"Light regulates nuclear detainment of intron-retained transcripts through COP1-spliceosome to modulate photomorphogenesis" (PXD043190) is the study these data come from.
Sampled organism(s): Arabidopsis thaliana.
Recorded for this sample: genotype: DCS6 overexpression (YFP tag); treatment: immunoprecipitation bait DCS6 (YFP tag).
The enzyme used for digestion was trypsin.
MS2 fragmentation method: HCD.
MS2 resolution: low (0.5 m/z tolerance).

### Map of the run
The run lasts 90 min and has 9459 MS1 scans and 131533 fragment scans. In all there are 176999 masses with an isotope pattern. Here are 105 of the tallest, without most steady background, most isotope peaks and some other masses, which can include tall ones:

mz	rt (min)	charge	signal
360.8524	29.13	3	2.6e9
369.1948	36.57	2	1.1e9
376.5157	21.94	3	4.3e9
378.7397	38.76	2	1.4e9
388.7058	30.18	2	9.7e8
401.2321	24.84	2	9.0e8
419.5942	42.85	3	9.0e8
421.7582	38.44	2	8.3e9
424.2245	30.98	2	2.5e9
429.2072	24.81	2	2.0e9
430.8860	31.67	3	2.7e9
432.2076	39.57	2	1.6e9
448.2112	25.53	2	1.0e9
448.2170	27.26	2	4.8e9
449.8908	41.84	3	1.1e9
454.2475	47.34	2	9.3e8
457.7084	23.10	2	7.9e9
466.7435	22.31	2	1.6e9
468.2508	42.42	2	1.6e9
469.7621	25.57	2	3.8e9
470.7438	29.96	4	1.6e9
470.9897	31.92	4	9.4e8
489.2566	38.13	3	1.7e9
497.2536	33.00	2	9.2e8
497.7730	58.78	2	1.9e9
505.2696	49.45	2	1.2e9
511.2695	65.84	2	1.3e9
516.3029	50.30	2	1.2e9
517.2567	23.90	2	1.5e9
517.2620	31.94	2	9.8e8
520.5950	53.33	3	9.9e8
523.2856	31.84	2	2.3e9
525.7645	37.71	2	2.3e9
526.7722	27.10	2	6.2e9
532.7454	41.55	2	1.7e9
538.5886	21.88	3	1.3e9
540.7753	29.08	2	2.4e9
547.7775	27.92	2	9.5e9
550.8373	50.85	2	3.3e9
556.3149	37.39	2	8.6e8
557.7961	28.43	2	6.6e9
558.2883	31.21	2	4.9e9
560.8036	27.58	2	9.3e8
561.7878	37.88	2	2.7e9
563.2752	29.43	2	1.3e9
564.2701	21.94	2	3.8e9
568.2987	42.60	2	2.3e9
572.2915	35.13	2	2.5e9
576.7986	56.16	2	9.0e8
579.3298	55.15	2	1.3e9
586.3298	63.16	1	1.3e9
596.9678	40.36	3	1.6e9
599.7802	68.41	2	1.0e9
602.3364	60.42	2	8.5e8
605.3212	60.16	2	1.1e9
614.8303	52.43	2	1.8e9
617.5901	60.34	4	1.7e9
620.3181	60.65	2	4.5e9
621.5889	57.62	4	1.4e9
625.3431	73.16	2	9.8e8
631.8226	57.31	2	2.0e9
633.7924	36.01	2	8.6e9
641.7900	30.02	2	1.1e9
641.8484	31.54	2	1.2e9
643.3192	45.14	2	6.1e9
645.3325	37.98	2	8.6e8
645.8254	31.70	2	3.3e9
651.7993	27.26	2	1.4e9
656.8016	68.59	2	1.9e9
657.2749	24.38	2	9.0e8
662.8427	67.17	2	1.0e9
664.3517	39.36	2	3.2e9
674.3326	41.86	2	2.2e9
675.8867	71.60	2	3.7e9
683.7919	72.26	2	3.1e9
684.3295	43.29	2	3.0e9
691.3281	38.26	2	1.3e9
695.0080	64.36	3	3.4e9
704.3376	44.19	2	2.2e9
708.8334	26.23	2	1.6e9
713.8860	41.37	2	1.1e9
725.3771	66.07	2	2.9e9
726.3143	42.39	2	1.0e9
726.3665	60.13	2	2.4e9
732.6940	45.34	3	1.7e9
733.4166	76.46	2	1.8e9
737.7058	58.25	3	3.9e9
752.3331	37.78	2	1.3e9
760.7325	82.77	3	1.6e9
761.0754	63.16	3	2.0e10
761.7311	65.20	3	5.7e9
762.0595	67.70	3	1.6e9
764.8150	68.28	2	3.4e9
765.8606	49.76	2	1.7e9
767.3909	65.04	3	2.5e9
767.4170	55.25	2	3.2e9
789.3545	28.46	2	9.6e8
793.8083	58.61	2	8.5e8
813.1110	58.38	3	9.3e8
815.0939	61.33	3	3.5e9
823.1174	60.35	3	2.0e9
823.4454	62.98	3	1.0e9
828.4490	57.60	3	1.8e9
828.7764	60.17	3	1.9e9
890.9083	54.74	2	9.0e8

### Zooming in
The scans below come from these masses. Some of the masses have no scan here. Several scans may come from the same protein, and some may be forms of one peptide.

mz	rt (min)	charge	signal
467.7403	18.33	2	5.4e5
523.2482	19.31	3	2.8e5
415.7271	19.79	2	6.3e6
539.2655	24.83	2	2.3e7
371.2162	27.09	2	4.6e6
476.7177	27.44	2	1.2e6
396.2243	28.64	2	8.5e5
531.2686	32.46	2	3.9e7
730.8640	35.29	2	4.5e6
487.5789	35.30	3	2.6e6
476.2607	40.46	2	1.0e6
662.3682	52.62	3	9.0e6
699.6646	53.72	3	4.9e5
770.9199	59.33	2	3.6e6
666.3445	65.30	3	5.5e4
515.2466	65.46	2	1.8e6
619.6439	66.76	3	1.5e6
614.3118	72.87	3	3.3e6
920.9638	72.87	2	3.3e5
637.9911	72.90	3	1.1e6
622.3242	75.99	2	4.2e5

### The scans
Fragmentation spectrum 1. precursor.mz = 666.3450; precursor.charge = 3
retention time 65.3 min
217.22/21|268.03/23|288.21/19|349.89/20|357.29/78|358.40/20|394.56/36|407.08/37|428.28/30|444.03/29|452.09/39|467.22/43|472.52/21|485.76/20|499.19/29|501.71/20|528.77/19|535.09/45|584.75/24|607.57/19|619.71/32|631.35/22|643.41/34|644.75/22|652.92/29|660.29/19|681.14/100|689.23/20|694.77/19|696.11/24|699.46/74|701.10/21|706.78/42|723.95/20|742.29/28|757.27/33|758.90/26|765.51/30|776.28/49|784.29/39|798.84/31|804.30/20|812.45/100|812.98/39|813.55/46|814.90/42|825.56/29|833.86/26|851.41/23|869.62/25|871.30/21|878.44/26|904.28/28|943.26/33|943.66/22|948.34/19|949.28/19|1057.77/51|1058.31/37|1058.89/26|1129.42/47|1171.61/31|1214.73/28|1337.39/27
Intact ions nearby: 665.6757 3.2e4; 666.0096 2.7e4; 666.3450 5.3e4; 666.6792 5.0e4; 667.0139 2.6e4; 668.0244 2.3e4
Interpreted peaks: 357.29 = y4 | 428.28 = y5 +A | 784.29 = y11 | 699.46 = b6 | 812.45 = b7 +I | 407.08 = b7^2+ | 943.66 = b8 +M | 472.52 = b8^2+ | 1057.77 = b9 +N | 607.57 = b11^2+ +VG | 757.27 = b16^2+ | 869.62 = b19^2+ +GAP | 467.22 = y6-H2O | 358.40 = y4 iso1
Best match: RNVTDLIMNVGAGGGGGAPVAA (0.90)
Source protein: Pyruvate dehydrogenase E1 component subunit alpha (AT9943_LOCUS7, A0A7G2DRX4) (or a close relative)

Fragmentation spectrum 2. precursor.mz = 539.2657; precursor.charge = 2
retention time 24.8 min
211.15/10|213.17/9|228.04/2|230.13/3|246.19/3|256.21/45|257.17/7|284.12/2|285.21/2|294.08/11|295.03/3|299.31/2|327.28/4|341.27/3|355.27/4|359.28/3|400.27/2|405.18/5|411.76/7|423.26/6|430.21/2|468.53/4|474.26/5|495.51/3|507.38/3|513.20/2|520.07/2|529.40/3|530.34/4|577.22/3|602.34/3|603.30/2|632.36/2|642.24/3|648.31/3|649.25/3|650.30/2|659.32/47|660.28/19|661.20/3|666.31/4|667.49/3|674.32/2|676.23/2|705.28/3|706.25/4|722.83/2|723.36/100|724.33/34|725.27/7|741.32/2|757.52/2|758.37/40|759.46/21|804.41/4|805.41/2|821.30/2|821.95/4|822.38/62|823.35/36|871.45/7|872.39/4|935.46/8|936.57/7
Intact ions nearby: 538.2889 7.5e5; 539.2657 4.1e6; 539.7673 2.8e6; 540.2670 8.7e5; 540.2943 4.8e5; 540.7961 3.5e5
Interpreted peaks: 294.08 = y2 +M(ox)K | 423.26 = y3 +E | 666.31 = y5 +QD | 723.36 = y6 +G | 822.38 = y7 +V | 935.46 = y8 +I | 256.21 = b3 +AAI | 355.27 = b4 +V | 405.18 = y3-H2O | 648.31 = y5-H2O | 649.25 = y5-NH3 | 705.28 = y6-H2O | 706.25 = y6-NH3 | 804.41 = y7-H2O | 327.28 = a4 | 724.33 = y6 iso1 | 823.35 = y7 iso1
Best match: AAIVGQDEM(ox)K (0.99)
Source protein: Magnesium-chelatase subunit ChlI-1, chloroplastic (CHLI1, P16127) (or a close relative)

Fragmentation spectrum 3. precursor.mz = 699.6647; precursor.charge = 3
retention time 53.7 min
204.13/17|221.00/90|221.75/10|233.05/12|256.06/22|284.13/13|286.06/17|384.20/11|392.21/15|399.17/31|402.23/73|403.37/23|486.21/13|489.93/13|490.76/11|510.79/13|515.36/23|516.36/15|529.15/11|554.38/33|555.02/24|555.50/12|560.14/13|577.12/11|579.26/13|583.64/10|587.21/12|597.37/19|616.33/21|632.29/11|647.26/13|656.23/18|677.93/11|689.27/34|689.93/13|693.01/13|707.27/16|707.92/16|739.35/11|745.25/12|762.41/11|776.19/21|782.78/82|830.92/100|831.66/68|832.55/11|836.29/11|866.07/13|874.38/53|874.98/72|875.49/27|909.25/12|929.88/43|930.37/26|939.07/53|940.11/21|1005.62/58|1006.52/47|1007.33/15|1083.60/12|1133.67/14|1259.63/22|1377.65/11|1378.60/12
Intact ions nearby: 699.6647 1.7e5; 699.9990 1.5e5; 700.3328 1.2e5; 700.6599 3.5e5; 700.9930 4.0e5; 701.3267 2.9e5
Interpreted peaks: 204.13 = y2 +GK | 402.23 = y4 +PT | 515.36 = y5 +L | 616.33 = y6 +T | 1005.62 = y9 +PYE | 1133.67 = y10 +K | 632.29 = y11^2+ +E | 1377.65 = y12 +D | 689.27 = y12^2+ | 830.92 = y14^2+ +PW | 554.38 = y14^3+ | 874.38 = y15^2+ +S | 939.07 = y16^2+ +E | 221.00 = b2 +GY | 384.20 = y4-H2O | 782.78 = y13^2+ or b13-H2O^2+ | 403.37 = y4 iso1 | 1006.52 = y9 iso1
Best match: GYESPWDEKPYETLPTGK (0.99)
Source protein: non-specific serine/threonine protein kinase (AT9943_LOCUS5353, A0A7G2E5H7)

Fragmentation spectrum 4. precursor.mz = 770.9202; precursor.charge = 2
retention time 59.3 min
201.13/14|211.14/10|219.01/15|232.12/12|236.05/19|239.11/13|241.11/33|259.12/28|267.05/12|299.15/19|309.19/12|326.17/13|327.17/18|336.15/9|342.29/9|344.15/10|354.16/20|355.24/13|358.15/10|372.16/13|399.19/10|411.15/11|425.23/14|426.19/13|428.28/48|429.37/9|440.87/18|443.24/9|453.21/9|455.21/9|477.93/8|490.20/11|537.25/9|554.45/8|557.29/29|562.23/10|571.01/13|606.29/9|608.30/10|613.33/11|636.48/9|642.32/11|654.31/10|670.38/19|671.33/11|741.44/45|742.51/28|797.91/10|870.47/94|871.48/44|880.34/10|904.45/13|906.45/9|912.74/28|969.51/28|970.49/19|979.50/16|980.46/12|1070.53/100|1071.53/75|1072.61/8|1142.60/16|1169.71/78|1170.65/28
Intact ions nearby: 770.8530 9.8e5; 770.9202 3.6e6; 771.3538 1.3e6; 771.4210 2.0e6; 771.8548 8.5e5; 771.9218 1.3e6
Interpreted peaks: 232.12 = y2 +GR | 428.28 = y4 +PV | 557.29 = y5 +E | 670.38 = y6 +L | 741.44 = y7 +A | 870.47 = y8 +E | 969.51 = y9 +V | 1070.53 = y10 +T | 1169.71 = y11 +V | 259.12 = b3 +GNS | 372.16 = b4 +I | 241.11 = b3-H2O | 354.16 = b4-H2O | 453.21 = b5-H2O | 654.31 = b7-NH3 | 344.15 = a4 | 443.24 = a5 | 429.37 = y4 iso1 | 742.51 = y7 iso1 | 970.49 = y9 iso1 | 1071.53 = y10 iso1 | 1170.65 = y11 iso1
Best match: GNSIVTVEALEPVGR (0.99)
Source protein: Small nuclear ribonucleoprotein G (F24K9.17, Q9CAX7)

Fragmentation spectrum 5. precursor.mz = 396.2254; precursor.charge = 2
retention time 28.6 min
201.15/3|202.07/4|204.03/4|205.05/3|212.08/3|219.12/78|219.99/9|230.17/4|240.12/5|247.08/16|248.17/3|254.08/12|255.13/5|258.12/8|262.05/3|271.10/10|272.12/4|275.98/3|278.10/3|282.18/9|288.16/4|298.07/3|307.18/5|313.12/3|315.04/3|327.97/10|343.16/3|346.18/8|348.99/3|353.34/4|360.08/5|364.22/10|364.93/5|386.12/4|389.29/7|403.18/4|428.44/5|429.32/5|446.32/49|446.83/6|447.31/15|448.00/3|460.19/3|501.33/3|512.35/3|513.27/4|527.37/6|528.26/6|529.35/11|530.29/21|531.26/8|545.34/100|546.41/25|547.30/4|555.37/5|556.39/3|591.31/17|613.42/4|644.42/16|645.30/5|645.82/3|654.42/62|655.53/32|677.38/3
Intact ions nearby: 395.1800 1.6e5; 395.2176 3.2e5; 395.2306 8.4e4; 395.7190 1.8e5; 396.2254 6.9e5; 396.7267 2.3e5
Interpreted peaks: 288.16 = y2 +LR | 389.29 = y3 +T | 446.32 = y4 +G | 545.34 = y5 +V | 644.42 = y6 +V | 247.08 = b2 +M(ox)V | 346.18 = b3 +V | 403.18 = b4 +G | 271.10 = y2-NH3 | 527.37 = y5-H2O | 219.12 = a2 | 546.41 = y5 iso1 | 645.30 = y6 iso1
Best match: M(ox)VVGTLR (0.99)
Source protein: Small nuclear ribonucleoprotein G (F24K9.17, Q9CAX7)

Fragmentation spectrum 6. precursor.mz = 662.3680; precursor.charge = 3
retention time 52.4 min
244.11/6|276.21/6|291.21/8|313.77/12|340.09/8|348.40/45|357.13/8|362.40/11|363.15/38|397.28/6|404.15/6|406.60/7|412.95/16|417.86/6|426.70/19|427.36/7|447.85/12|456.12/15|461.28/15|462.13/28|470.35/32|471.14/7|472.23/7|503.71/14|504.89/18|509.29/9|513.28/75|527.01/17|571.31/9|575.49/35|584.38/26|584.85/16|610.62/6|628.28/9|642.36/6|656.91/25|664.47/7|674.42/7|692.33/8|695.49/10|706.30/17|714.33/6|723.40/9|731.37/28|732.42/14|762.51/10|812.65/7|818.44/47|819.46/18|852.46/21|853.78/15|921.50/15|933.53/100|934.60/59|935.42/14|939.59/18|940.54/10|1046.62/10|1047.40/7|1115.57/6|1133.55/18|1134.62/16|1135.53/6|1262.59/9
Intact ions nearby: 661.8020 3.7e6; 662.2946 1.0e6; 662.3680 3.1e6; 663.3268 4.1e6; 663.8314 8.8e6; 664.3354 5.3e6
Interpreted peaks: 276.21 = y2 +EK | 363.15 = y3 +S | 462.13 = y4 +V | 674.42 = y6 +VL | 731.37 = y7 +G | 818.44 = y8 +S | 933.53 = y9 +D | 1046.62 = y10 +I | 1133.55 = y11 +S | 1262.59 = y12 +E | 513.28 = b4 | 723.40 = b6 +PL | 362.40 = b6^2+ | 852.46 = b7 +E | 426.70 = b7^2+ | 939.59 = b8 +S | 470.35 = b8^2+ | 527.01 = b9^2+ +I | 584.38 = b10^2+ +D | 628.28 = b11^2+ +S | 762.51 = b14^2+ +GVL | 714.33 = y7-NH3 | 1115.57 = y11-H2O | 921.50 = b8-H2O | 575.49 = y5 or b10-H2O^2+ | 706.30 = b13^2+ or b6-NH3 | 732.42 = y7 iso1 | 819.46 = y8 iso1 | 934.60 = y9 iso1 | 940.54 = b8 iso1 | 1134.62 = y11 iso1
Best match: LRKDPLESIDSGVLVSEK (0.99)
Source protein: Magnesium-chelatase subunit ChlI-1, chloroplastic (CHLI1, P16127)

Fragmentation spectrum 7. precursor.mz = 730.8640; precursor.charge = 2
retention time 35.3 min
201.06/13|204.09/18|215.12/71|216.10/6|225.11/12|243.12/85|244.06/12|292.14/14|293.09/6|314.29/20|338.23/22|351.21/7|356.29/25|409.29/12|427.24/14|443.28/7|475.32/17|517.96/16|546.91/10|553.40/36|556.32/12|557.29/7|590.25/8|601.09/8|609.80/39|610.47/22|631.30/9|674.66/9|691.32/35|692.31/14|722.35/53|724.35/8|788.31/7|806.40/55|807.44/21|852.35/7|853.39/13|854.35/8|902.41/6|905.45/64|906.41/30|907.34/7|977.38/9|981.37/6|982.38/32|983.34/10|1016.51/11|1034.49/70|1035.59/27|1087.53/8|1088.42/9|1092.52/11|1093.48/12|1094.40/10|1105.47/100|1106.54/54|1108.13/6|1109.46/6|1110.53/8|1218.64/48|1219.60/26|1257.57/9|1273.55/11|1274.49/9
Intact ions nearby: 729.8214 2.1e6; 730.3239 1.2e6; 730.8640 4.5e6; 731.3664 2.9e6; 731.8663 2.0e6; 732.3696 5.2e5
Interpreted peaks: 204.09 = y2 +GK | 475.32 = y4 +RD | 590.25 = y5 +D | 691.32 = y6 +T | 806.40 = y7 +D | 905.45 = y8 +V | 1034.49 = y9 +E | 517.96 = y9^2+ | 1105.47 = y10 +A | 553.40 = y10^2+ | 1218.64 = y11 +I | 609.80 = y11^2+ | 243.12 = b2 +EI | 356.29 = b3 +I | 427.24 = b4 +A | 556.32 = b5 +E | 1257.57 = b11 | 788.31 = y7-H2O | 1016.51 = y9-H2O | 1087.53 = y10-H2O | 225.11 = b2-H2O | 338.23 = b3-H2O | 409.29 = b4-H2O | 853.39 = b8-H2O | 215.12 = a2 | 722.35 = prec-H2O^2+ | 692.31 = y6 iso1 | 807.44 = y7 iso1 | 854.35 = b8-H2O iso1 | 906.41 = y8 iso1 | 1035.59 = y9 iso1 | 1106.54 = y10 iso1 | 1219.60 = y11 iso1
Best match: EIIAEVDTDRDGK (0.99)
Source protein: Calcium-dependent protein kinase 3 (CPK3, Q42479)

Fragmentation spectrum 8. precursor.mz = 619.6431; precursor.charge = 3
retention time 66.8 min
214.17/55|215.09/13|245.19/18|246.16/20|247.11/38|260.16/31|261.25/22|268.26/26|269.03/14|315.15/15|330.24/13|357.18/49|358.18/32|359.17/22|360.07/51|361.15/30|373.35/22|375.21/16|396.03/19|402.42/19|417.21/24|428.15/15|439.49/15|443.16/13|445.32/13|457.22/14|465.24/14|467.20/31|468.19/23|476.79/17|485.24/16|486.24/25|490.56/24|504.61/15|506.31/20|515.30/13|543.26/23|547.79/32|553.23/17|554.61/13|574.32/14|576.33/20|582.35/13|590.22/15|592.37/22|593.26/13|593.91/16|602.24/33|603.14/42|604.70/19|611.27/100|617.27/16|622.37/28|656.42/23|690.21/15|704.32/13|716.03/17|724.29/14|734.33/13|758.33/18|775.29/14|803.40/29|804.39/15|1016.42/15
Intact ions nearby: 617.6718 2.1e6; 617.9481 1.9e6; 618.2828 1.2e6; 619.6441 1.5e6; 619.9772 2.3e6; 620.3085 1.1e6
Against scan 1, this peptide measures about 140.11 Da lighter. Recurring here: scan 1's y4 and y5. Moved by the same mass: scan 1's b8 to 803.40 (b7 here).
Interpreted peaks: 260.16 = y3 +VAA | 357.18 = y4 +P | 428.15 = y5 +A | 485.24 = y6 +G | 214.17 = b2 +NV | 315.15 = b3 +T | 543.26 = b5 +DL | 803.40 = b7 +IM(ox) | 1016.42 = b9 +NV | 467.20 = y6-H2O | 515.30 = a5 | 656.42 = y9 or b6 | 804.39 = b7 iso1
Best match: NVTDLIM(ox)NVGAGGGGGAPVAA (0.60)
Source protein: Pyruvate dehydrogenase E1 component subunit alpha (AT9943_LOCUS7, A0A7G2DRX4) (or a close relative), if the peptide is right

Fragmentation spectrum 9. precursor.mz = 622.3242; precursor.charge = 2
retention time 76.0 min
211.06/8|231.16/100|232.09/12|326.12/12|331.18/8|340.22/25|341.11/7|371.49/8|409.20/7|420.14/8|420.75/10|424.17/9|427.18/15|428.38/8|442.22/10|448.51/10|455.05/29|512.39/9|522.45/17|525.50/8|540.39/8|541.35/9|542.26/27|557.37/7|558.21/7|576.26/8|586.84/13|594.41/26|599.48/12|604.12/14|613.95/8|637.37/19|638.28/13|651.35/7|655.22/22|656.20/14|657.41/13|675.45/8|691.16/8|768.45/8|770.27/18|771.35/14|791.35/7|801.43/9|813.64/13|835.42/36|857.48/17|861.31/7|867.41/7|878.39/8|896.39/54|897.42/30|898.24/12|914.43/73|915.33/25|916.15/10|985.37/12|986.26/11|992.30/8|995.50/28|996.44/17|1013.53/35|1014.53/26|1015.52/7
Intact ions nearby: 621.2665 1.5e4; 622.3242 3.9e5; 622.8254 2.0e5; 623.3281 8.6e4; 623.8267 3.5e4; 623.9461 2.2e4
Interpreted peaks: 231.16 = y2 +LV | 326.12 = b3 +DPL | 455.05 = b4 +E | 542.26 = b5 +S | 655.22 = b6 +I | 770.27 = b7 +D | 857.48 = b8 +S | 914.43 = b9 +G | 1013.53 = b10 +V | 637.37 = b6-H2O | 896.39 = b9-H2O | 995.50 = b10-H2O | 427.18 = a4 | 897.42 = b9-H2O iso1 | 915.33 = b9 iso1 | 996.44 = b10-H2O iso1 | 1014.53 = b10 iso1
Best match: DPLESIDSGVLV (0.99)
Source protein: Magnesium-chelatase subunit ChlI-1, chloroplastic (CHLI1, P16127)

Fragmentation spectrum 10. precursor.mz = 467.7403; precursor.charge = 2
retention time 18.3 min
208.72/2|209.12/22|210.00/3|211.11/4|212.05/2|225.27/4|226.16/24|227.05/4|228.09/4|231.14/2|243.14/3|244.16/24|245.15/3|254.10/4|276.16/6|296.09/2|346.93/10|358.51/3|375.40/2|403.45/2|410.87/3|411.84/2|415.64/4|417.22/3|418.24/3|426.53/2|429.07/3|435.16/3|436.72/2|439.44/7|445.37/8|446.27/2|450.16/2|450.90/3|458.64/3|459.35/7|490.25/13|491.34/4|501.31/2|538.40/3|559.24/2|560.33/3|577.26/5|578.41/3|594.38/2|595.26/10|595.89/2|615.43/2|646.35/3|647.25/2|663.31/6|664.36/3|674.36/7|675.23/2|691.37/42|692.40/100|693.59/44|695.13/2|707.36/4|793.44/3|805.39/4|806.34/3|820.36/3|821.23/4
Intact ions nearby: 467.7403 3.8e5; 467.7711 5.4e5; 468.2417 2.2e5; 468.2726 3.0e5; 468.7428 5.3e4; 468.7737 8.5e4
Interpreted peaks: 244.16 = y2 +PK | 707.36 = y6 | 490.25 = b4 | 577.26 = b5 +S | 691.37 = b6 +N | 226.16 = y2-H2O | 211.11 = b2-NH3 | 559.24 = b5-H2O | 674.36 = b6-NH3 | 663.31 = a6 | 491.34 = b4 iso1 | 675.23 = b6-NH3 iso1
Best match: ARFDSNPK (0.99)
Source protein: Magnesium-chelatase subunit ChlI-1, chloroplastic (CHLI1, P16127) (or a close relative)

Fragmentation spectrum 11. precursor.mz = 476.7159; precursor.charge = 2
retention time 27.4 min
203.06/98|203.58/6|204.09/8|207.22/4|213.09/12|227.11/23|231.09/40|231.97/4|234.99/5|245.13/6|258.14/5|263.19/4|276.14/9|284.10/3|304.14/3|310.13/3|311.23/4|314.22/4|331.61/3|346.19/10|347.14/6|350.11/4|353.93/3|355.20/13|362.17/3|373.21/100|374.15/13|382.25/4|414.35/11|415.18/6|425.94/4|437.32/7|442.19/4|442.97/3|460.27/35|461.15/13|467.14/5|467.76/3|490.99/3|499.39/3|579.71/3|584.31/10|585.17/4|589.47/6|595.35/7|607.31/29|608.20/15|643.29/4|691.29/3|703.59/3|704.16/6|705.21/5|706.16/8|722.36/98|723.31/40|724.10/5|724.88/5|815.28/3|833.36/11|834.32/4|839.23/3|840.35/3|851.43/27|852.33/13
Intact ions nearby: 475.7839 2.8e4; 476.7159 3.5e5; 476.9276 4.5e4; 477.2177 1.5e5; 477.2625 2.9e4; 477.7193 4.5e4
Interpreted peaks: 276.14 = y2 +EK | 373.21 = y3 +P | 460.27 = y4 +S | 607.31 = y5 +F | 722.36 = y6 +D | 851.43 = y7 +E | 231.09 = b2 +TE | 346.19 = b3 +D | 258.14 = y2-H2O | 355.20 = y3-H2O | 442.19 = y4-H2O | 833.36 = y7-H2O | 213.09 = b2-H2O | 203.06 = a2 | 374.15 = y3 iso1 | 461.15 = y4 iso1 | 608.20 = y5 iso1 | 723.31 = y6 iso1 | 852.33 = y7 iso1
Best match: TEDFSPEK (0.99)
Source protein: Protein PLASTID TRANSCRIPTIONALLY ACTIVE 16, chloroplastic (PTAC16, Q9STF2)

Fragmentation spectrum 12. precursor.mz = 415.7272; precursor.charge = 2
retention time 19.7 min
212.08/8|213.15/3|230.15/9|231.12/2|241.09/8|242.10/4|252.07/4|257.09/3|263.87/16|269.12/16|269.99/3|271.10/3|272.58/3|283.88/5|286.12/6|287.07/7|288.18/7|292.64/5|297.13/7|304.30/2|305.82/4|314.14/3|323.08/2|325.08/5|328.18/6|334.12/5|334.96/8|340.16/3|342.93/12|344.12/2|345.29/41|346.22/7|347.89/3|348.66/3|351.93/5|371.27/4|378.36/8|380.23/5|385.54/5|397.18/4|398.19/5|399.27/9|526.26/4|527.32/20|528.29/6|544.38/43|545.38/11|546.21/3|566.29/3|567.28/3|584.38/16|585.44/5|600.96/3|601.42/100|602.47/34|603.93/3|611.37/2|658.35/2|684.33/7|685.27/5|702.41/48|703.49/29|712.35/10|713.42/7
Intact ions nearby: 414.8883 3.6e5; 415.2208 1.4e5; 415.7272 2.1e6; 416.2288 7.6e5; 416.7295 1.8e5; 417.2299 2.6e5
Interpreted peaks: 345.29 = y3 +GIR | 544.38 = y5 +QA | 601.42 = y6 +G | 702.41 = y7 +T | 230.15 = b3 +GAT | 287.07 = b4 +G | 399.27 = y4-NH3 | 527.32 = y5-NH3 | 584.38 = y6-NH3 | 342.93 = y7-H2O^2+ | 378.36 = y8-H2O^2+ | 212.08 = b3-H2O | 269.12 = b4-H2O | 397.18 = b5-H2O | 528.29 = y5-NH3 iso1 | 545.38 = y5 iso1 | 585.44 = y6-NH3 iso1 | 602.47 = y6 iso1
Best match: GATGQAGIR (0.99)
Source protein: Protein PLASTID TRANSCRIPTIONALLY ACTIVE 16, chloroplastic (PTAC16, Q9STF2)

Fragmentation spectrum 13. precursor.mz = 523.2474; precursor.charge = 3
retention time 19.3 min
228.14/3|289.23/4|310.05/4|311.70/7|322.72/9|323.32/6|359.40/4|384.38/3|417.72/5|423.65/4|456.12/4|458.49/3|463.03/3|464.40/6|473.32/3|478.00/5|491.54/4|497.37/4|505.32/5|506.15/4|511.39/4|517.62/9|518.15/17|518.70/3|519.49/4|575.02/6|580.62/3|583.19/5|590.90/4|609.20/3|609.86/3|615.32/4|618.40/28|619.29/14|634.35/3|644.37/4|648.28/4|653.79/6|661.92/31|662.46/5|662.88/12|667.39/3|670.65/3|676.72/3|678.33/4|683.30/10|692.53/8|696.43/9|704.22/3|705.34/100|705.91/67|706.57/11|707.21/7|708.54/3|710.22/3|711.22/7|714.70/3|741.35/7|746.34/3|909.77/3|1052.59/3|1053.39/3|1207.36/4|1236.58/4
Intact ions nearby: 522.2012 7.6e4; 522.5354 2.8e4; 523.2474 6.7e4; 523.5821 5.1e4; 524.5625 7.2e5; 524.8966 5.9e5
Interpreted peaks: 359.40 = y3 +AIR | 644.37 = y5 +RE | 322.72 = y5^2+ | 518.15 = y9^2+ | 575.02 = y10^2+ +N | 618.40 = y11^2+ +S | 661.92 = y12^2+ +S | 705.34 = y13^2+ +S | 696.43 = y13-H2O^2+ | 228.14 = b3-H2O
Best match: SASSSNSTSDREAIR (0.99)
Source protein: Lysine--tRNA ligase, chloroplastic/mitochondrial (OVA5, Q9LJE2)

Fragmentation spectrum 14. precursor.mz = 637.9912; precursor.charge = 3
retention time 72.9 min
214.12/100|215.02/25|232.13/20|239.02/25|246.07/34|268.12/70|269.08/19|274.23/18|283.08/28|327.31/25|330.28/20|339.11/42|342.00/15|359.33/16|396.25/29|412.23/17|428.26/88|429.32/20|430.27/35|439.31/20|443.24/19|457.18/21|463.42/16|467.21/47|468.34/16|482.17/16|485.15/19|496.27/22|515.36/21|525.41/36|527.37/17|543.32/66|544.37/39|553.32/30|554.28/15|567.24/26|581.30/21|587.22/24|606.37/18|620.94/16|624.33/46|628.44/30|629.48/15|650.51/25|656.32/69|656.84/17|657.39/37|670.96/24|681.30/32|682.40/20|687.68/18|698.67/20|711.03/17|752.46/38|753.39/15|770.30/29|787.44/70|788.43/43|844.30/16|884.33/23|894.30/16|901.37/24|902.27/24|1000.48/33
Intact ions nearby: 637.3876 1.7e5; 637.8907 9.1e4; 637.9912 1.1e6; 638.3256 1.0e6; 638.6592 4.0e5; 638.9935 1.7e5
Interpreted peaks: 232.13 = y3 +AAA | 428.26 = y5 +PV | 214.12 = b2 +NV | 430.27 = b4 +TD | 543.32 = b5 +L | 656.32 = b6 +I | 787.44 = b7 +M | 901.37 = b8 +N | 1000.48 = b9 +V | 650.51 = b14^2+ | 412.23 = b4-H2O | 429.32 = y5 iso1 | 788.43 = b7 iso1
Best match: NVTDLIMNVGAGGGGGAPVAAA (0.85)
Source protein: Pyruvate dehydrogenase E1 component subunit alpha (AT9943_LOCUS7, A0A7G2DRX4) (or a close relative)

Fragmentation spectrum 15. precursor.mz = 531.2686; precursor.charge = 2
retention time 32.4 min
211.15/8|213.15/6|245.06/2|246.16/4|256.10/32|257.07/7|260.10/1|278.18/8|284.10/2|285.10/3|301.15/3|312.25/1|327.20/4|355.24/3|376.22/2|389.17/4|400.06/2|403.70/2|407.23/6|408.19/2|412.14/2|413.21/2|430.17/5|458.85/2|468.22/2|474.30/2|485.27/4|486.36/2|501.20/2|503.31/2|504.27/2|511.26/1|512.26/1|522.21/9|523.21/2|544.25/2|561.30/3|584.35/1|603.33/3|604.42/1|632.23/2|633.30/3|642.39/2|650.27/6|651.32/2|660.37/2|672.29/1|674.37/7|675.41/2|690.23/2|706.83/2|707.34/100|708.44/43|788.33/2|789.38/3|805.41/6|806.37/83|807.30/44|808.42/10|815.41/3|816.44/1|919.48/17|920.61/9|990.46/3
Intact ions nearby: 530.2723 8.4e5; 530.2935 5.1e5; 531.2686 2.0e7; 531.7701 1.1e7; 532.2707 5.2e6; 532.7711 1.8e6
Relative to scan 2, the neutral mass is about 15.99 Da lighter. The peaks in common include that scan's b3 and b4. Moved by the same mass: scan 2's y2 to 278.18, y3 to 407.23, y5 to 650.27, y6 to 707.34, y7 to 806.37.
Interpreted peaks: 278.18 = y2 +MK | 407.23 = y3 +E | 522.21 = y4 +D | 650.27 = y5 +Q | 707.34 = y6 +G | 806.37 = y7 +V | 403.70 = y7^2+ | 919.48 = y8 +I | 990.46 = y9 +A | 256.10 = b3 +AAI | 355.24 = b4 +V | 389.17 = y3-H2O | 504.27 = y4-H2O | 632.23 = y5-H2O | 633.30 = y5-NH3 | 690.23 = y6-NH3 | 789.38 = y7-NH3 | 327.20 = a4 | 408.19 = y3 iso1 | 651.32 = y5 iso1 | 708.44 = y6 iso1 | 807.30 = y7 iso1 | 920.61 = y8 iso1
Best match: AAIVGQDEMK (0.99)
Source protein: Magnesium-chelatase subunit ChlI-1, chloroplastic (CHLI1, P16127) (or a close relative)

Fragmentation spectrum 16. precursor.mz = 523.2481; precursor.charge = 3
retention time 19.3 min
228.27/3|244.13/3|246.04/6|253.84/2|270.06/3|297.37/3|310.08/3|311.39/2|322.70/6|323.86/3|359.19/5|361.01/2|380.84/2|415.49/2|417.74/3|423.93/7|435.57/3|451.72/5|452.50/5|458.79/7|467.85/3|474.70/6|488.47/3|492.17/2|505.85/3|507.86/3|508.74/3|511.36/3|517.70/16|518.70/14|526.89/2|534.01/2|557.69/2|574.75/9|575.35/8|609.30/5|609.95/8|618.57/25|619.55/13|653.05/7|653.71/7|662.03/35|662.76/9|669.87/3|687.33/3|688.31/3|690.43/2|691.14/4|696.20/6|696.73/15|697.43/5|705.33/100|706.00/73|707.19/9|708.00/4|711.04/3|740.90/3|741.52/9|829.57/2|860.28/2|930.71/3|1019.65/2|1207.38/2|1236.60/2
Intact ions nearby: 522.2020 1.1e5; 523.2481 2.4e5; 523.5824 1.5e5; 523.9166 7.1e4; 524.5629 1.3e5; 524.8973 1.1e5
Same precursor as scan 13 and at about the same time. Recurring here: that scan's y3, y10^2+, y11^2+, y12^2+ and y13^2+.
Interpreted peaks: 359.19 = y3 +AIR | 423.93 = y7^2+ | 574.75 = y10^2+ +NST | 618.57 = y11^2+ +S | 662.03 = y12^2+ +S | 705.33 = y13^2+ +S | 740.90 = y14^2+ +A | 246.04 = b3 +SAS
Best match: SASSSNSTSDREAIR (0.99)
Source protein: Lysine--tRNA ligase, chloroplastic/mitochondrial (OVA5, Q9LJE2)

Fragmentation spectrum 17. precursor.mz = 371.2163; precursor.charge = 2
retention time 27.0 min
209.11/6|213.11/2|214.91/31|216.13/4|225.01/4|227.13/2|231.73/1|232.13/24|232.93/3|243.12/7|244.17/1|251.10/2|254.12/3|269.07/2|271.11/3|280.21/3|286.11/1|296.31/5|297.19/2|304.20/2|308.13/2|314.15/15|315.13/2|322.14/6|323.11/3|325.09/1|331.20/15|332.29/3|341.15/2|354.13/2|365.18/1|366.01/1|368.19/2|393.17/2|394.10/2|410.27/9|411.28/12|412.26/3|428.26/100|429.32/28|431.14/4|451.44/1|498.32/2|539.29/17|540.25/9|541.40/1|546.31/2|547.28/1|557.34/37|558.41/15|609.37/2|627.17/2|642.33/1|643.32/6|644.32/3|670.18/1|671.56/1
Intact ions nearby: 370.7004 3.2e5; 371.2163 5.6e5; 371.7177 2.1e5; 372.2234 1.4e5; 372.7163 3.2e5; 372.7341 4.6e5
Relative to scan 4, this peptide measures about 799.41 Da lighter. Recurring here: that scan's y2, y4 and y5.
Interpreted peaks: 232.13 = y2 +GR | 331.20 = y3 +V | 428.26 = y4 +P | 214.91 = y4^2+ | 557.34 = y5 +E | 314.15 = b3 +ALE | 410.27 = y4-H2O | 296.31 = b3-H2O | 411.28 = b4 or y4-NH3 | 539.29 = y5-H2O or a6 | 429.32 = y4 iso1 | 558.41 = y5 iso1
Best match: ALEPVGR (0.99)
Source protein: Small nuclear ribonucleoprotein G (F24K9.17, Q9CAX7)

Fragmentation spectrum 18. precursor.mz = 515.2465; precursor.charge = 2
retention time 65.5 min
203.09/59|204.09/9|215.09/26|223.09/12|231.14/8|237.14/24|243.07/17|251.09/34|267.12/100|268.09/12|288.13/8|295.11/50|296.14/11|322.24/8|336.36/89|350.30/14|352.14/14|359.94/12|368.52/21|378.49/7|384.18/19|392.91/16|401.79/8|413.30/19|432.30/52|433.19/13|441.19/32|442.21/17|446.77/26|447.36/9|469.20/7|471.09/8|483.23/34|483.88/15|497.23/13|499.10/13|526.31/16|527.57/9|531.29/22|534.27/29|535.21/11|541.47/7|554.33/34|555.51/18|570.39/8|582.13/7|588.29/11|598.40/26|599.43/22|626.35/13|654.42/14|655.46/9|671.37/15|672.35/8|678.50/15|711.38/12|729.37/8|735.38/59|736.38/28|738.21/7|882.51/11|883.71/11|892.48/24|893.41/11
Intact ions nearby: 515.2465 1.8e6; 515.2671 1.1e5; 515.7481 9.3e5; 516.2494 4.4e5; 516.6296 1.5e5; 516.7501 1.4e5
Interpreted peaks: 432.30 = y3 +HLY | 531.29 = y4 +V | 678.50 = y5 +F | 735.38 = y6 +G | 882.51 = y7 +F | 352.14 = b3 +M(ox)FG | 499.10 = b4 +F | 598.40 = b5 +V | 267.12 = a2 | 471.09 = a4 | 295.11 = b2 or y2 | 433.19 = y3 iso1 | 736.38 = y6 iso1
Best match: M(ox)FGFVHLY (0.99)
Source protein: Pyruvate dehydrogenase E1 component subunit alpha (AT9943_LOCUS7, A0A7G2DRX4)

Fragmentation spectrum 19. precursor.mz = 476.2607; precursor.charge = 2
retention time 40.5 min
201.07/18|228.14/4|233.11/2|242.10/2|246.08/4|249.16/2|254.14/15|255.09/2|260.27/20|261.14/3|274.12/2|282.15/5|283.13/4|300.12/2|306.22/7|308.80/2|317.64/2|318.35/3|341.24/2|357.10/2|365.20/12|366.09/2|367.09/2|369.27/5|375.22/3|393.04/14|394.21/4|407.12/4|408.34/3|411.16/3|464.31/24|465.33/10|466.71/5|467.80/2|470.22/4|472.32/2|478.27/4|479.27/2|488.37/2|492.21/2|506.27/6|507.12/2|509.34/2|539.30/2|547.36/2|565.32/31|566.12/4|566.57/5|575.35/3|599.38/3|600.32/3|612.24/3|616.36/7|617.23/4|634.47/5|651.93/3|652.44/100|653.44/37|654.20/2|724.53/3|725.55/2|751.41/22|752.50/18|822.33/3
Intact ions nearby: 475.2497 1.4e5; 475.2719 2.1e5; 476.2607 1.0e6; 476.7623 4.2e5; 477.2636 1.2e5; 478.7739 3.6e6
Interpreted peaks: 260.27 = y2 +IK | 464.31 = y4 +GF | 565.32 = y5 +T | 652.44 = y6 +S | 751.41 = y7 +V | 201.07 = b2 +EA | 300.12 = b3 +V | 488.37 = b5 +ST | 547.36 = y5-H2O | 282.15 = b3-H2O | 369.27 = b4-H2O | 470.22 = b5-H2O | 465.33 = y4 iso1 | 566.12 = y5 iso1 | 653.44 = y6 iso1
Best match: EAVSTGFIK (0.99)
Source protein: Pyruvate dehydrogenase E1 component subunit alpha (AT9943_LOCUS7, A0A7G2DRX4)

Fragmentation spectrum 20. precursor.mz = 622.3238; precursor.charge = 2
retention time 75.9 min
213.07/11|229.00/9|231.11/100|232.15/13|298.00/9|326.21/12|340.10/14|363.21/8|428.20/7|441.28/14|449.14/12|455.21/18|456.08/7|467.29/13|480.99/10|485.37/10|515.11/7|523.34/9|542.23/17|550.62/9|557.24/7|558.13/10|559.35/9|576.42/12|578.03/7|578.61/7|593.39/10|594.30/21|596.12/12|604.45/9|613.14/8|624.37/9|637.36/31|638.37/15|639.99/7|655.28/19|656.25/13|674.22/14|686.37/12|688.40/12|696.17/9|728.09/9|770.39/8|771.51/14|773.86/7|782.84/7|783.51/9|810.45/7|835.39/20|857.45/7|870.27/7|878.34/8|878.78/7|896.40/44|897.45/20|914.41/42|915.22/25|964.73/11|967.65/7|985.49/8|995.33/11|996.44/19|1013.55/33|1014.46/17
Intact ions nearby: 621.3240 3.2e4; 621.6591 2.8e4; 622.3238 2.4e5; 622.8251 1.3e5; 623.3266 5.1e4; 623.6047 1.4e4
The same precursor as scan 9 and at about the same time. The peaks in common include that scan's b4, b5, b6, b7, b8, b9, b10 and y2.
Interpreted peaks: 231.11 = y2 +LV | 213.07 = b2 +DP | 326.21 = b3 +L | 455.21 = b4 +E | 542.23 = b5 +S | 655.28 = b6 +I | 770.39 = b7 +D | 857.45 = b8 +S | 914.41 = b9 +G | 1013.55 = b10 +V | 637.36 = b6-H2O | 896.40 = b9-H2O | 985.49 = a10 | 456.08 = b4 iso1 | 638.37 = b6-H2O iso1 | 897.45 = b9-H2O iso1 | 915.22 = b9 iso1 | 1014.46 = b10 iso1
Best match: DPLESIDSGVLV (0.99)
Source protein: Magnesium-chelatase subunit ChlI-1, chloroplastic (CHLI1, P16127)

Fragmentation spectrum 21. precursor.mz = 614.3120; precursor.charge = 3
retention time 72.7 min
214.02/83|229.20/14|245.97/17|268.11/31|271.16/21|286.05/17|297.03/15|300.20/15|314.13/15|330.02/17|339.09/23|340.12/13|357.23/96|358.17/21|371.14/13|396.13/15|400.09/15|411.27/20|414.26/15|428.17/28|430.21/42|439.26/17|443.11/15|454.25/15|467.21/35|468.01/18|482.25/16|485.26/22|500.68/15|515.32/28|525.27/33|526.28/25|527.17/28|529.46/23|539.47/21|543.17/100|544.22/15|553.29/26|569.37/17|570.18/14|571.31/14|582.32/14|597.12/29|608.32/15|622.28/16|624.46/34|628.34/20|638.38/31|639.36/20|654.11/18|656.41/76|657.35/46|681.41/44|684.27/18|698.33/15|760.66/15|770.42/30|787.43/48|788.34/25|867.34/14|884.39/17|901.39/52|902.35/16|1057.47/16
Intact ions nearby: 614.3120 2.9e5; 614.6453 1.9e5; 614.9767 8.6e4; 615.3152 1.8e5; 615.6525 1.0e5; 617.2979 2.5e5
Compared with scan 14, this peptide measures about 71.04 Da lighter. The two peak together, so the shorter may have broken off the longer in the ion source. Recurring here: that scan's b2, b4, b5, b7 and b8. Shifted by that mass: that scan's y5 to 357.23 (y4 here).
Interpreted peaks: 357.23 = y4 | 428.17 = y5 +A | 485.26 = y6 +G | 214.02 = b2 +NV | 430.21 = b4 +TD | 543.17 = b5 +L | 787.43 = b7 +IM | 901.39 = b8 +N | 1057.47 = b10 +VG | 529.46 = b10^2+ | 467.21 = y6-H2O | 770.42 = b7-NH3 | 884.39 = b8-NH3 | 525.27 = b5-H2O or y7-NH3 | 638.38 = y9-H2O or b6-H2O | 656.41 = y9 or b6 | 608.32 = prec-H2O^3+ | 358.17 = y4 iso1 | 544.22 = b5 iso1 | 788.34 = b7 iso1 | 902.35 = b8 iso1
Best match: NVTDLIMNVGAGGGGGAPVAA (0.99)
Source protein: Pyruvate dehydrogenase E1 component subunit alpha (AT9943_LOCUS7, A0A7G2DRX4) (or a close relative)

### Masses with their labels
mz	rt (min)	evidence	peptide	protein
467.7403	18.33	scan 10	ARFDSNPK	CHLI1 (or a close relative)
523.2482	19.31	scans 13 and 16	SASSSNSTSDREAIR	OVA5
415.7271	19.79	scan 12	GATGQAGIR	PTAC16
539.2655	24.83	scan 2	AAIVGQDEM(ox)K	CHLI1 (or a close relative)
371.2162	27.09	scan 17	ALEPVGR	F24K9.17
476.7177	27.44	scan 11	TEDFSPEK	PTAC16
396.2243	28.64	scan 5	M(ox)VVGTLR	F24K9.17
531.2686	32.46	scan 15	AAIVGQDEMK	CHLI1 (or a close relative)
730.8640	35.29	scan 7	EIIAEVDTDRDGK	CPK3
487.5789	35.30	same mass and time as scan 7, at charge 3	EIIAEVDTDRDGK	CPK3
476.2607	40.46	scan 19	EAVSTGFIK	Pyruvate dehydrogenase E1 component subunit alpha (A0A7G2DRX4)
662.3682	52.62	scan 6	LRKDPLESIDSGVLVSEK	CHLI1
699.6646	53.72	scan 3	GYESPWDEKPYETLPTGK	non-specific serine/threonine protein kinase (A0A7G2E5H7)
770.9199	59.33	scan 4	GNSIVTVEALEPVGR	F24K9.17
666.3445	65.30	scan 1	RNVTDLIMNVGAGGGGGAPVAA	Pyruvate dehydrogenase E1 component subunit alpha (A0A7G2DRX4) (or a close relative)
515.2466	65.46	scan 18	M(ox)FGFVHLY	Pyruvate dehydrogenase E1 component subunit alpha (A0A7G2DRX4)
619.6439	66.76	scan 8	NVTDLIM(ox)NVGAGGGGGAPVAA (uncertain)	Pyruvate dehydrogenase E1 component subunit alpha (A0A7G2DRX4) (or a close relative), if the peptide is right
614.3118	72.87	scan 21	NVTDLIMNVGAGGGGGAPVAA	Pyruvate dehydrogenase E1 component subunit alpha (A0A7G2DRX4) (or a close relative)
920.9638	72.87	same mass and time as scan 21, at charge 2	NVTDLIMNVGAGGGGGAPVAA	Pyruvate dehydrogenase E1 component subunit alpha (A0A7G2DRX4) (or a close relative)
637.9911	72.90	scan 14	NVTDLIMNVGAGGGGGAPVAAA	Pyruvate dehydrogenase E1 component subunit alpha (A0A7G2DRX4) (or a close relative)
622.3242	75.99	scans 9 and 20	DPLESIDSGVLV	CHLI1

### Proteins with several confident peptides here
- Scans 1, 14, 18, 19 and 21: 5 peptides of Pyruvate dehydrogenase E1 component subunit alpha (AT9943_LOCUS7, A0A7G2DRX4). These scans cover residues 54-76, 220-227 and 231-239 of its 835 residues. 3 of the peptides could also come from a close relative. Scan 8 may belong here too.
- Scans 2, 6, 9, 10, 15 and 20: 4 peptides of Magnesium-chelatase subunit ChlI-1, chloroplastic (CHLI1, P16127). These scans cover residues 91-100, 306-313 and 401-418 of its 424 residues. 2 of the peptides could also come from a close relative.
- Scans 4, 5 and 17: 3 peptides of Small nuclear ribonucleoprotein G (F24K9.17, Q9CAX7). These scans cover residues 27-33 and 64-78 of its 79 residues.
- Scans 11 and 12: 2 peptides of Protein PLASTID TRANSCRIPTIONALLY ACTIVE 16, chloroplastic (PTAC16, Q9STF2). These scans cover residues 98-106 and 264-271 of its 510 residues.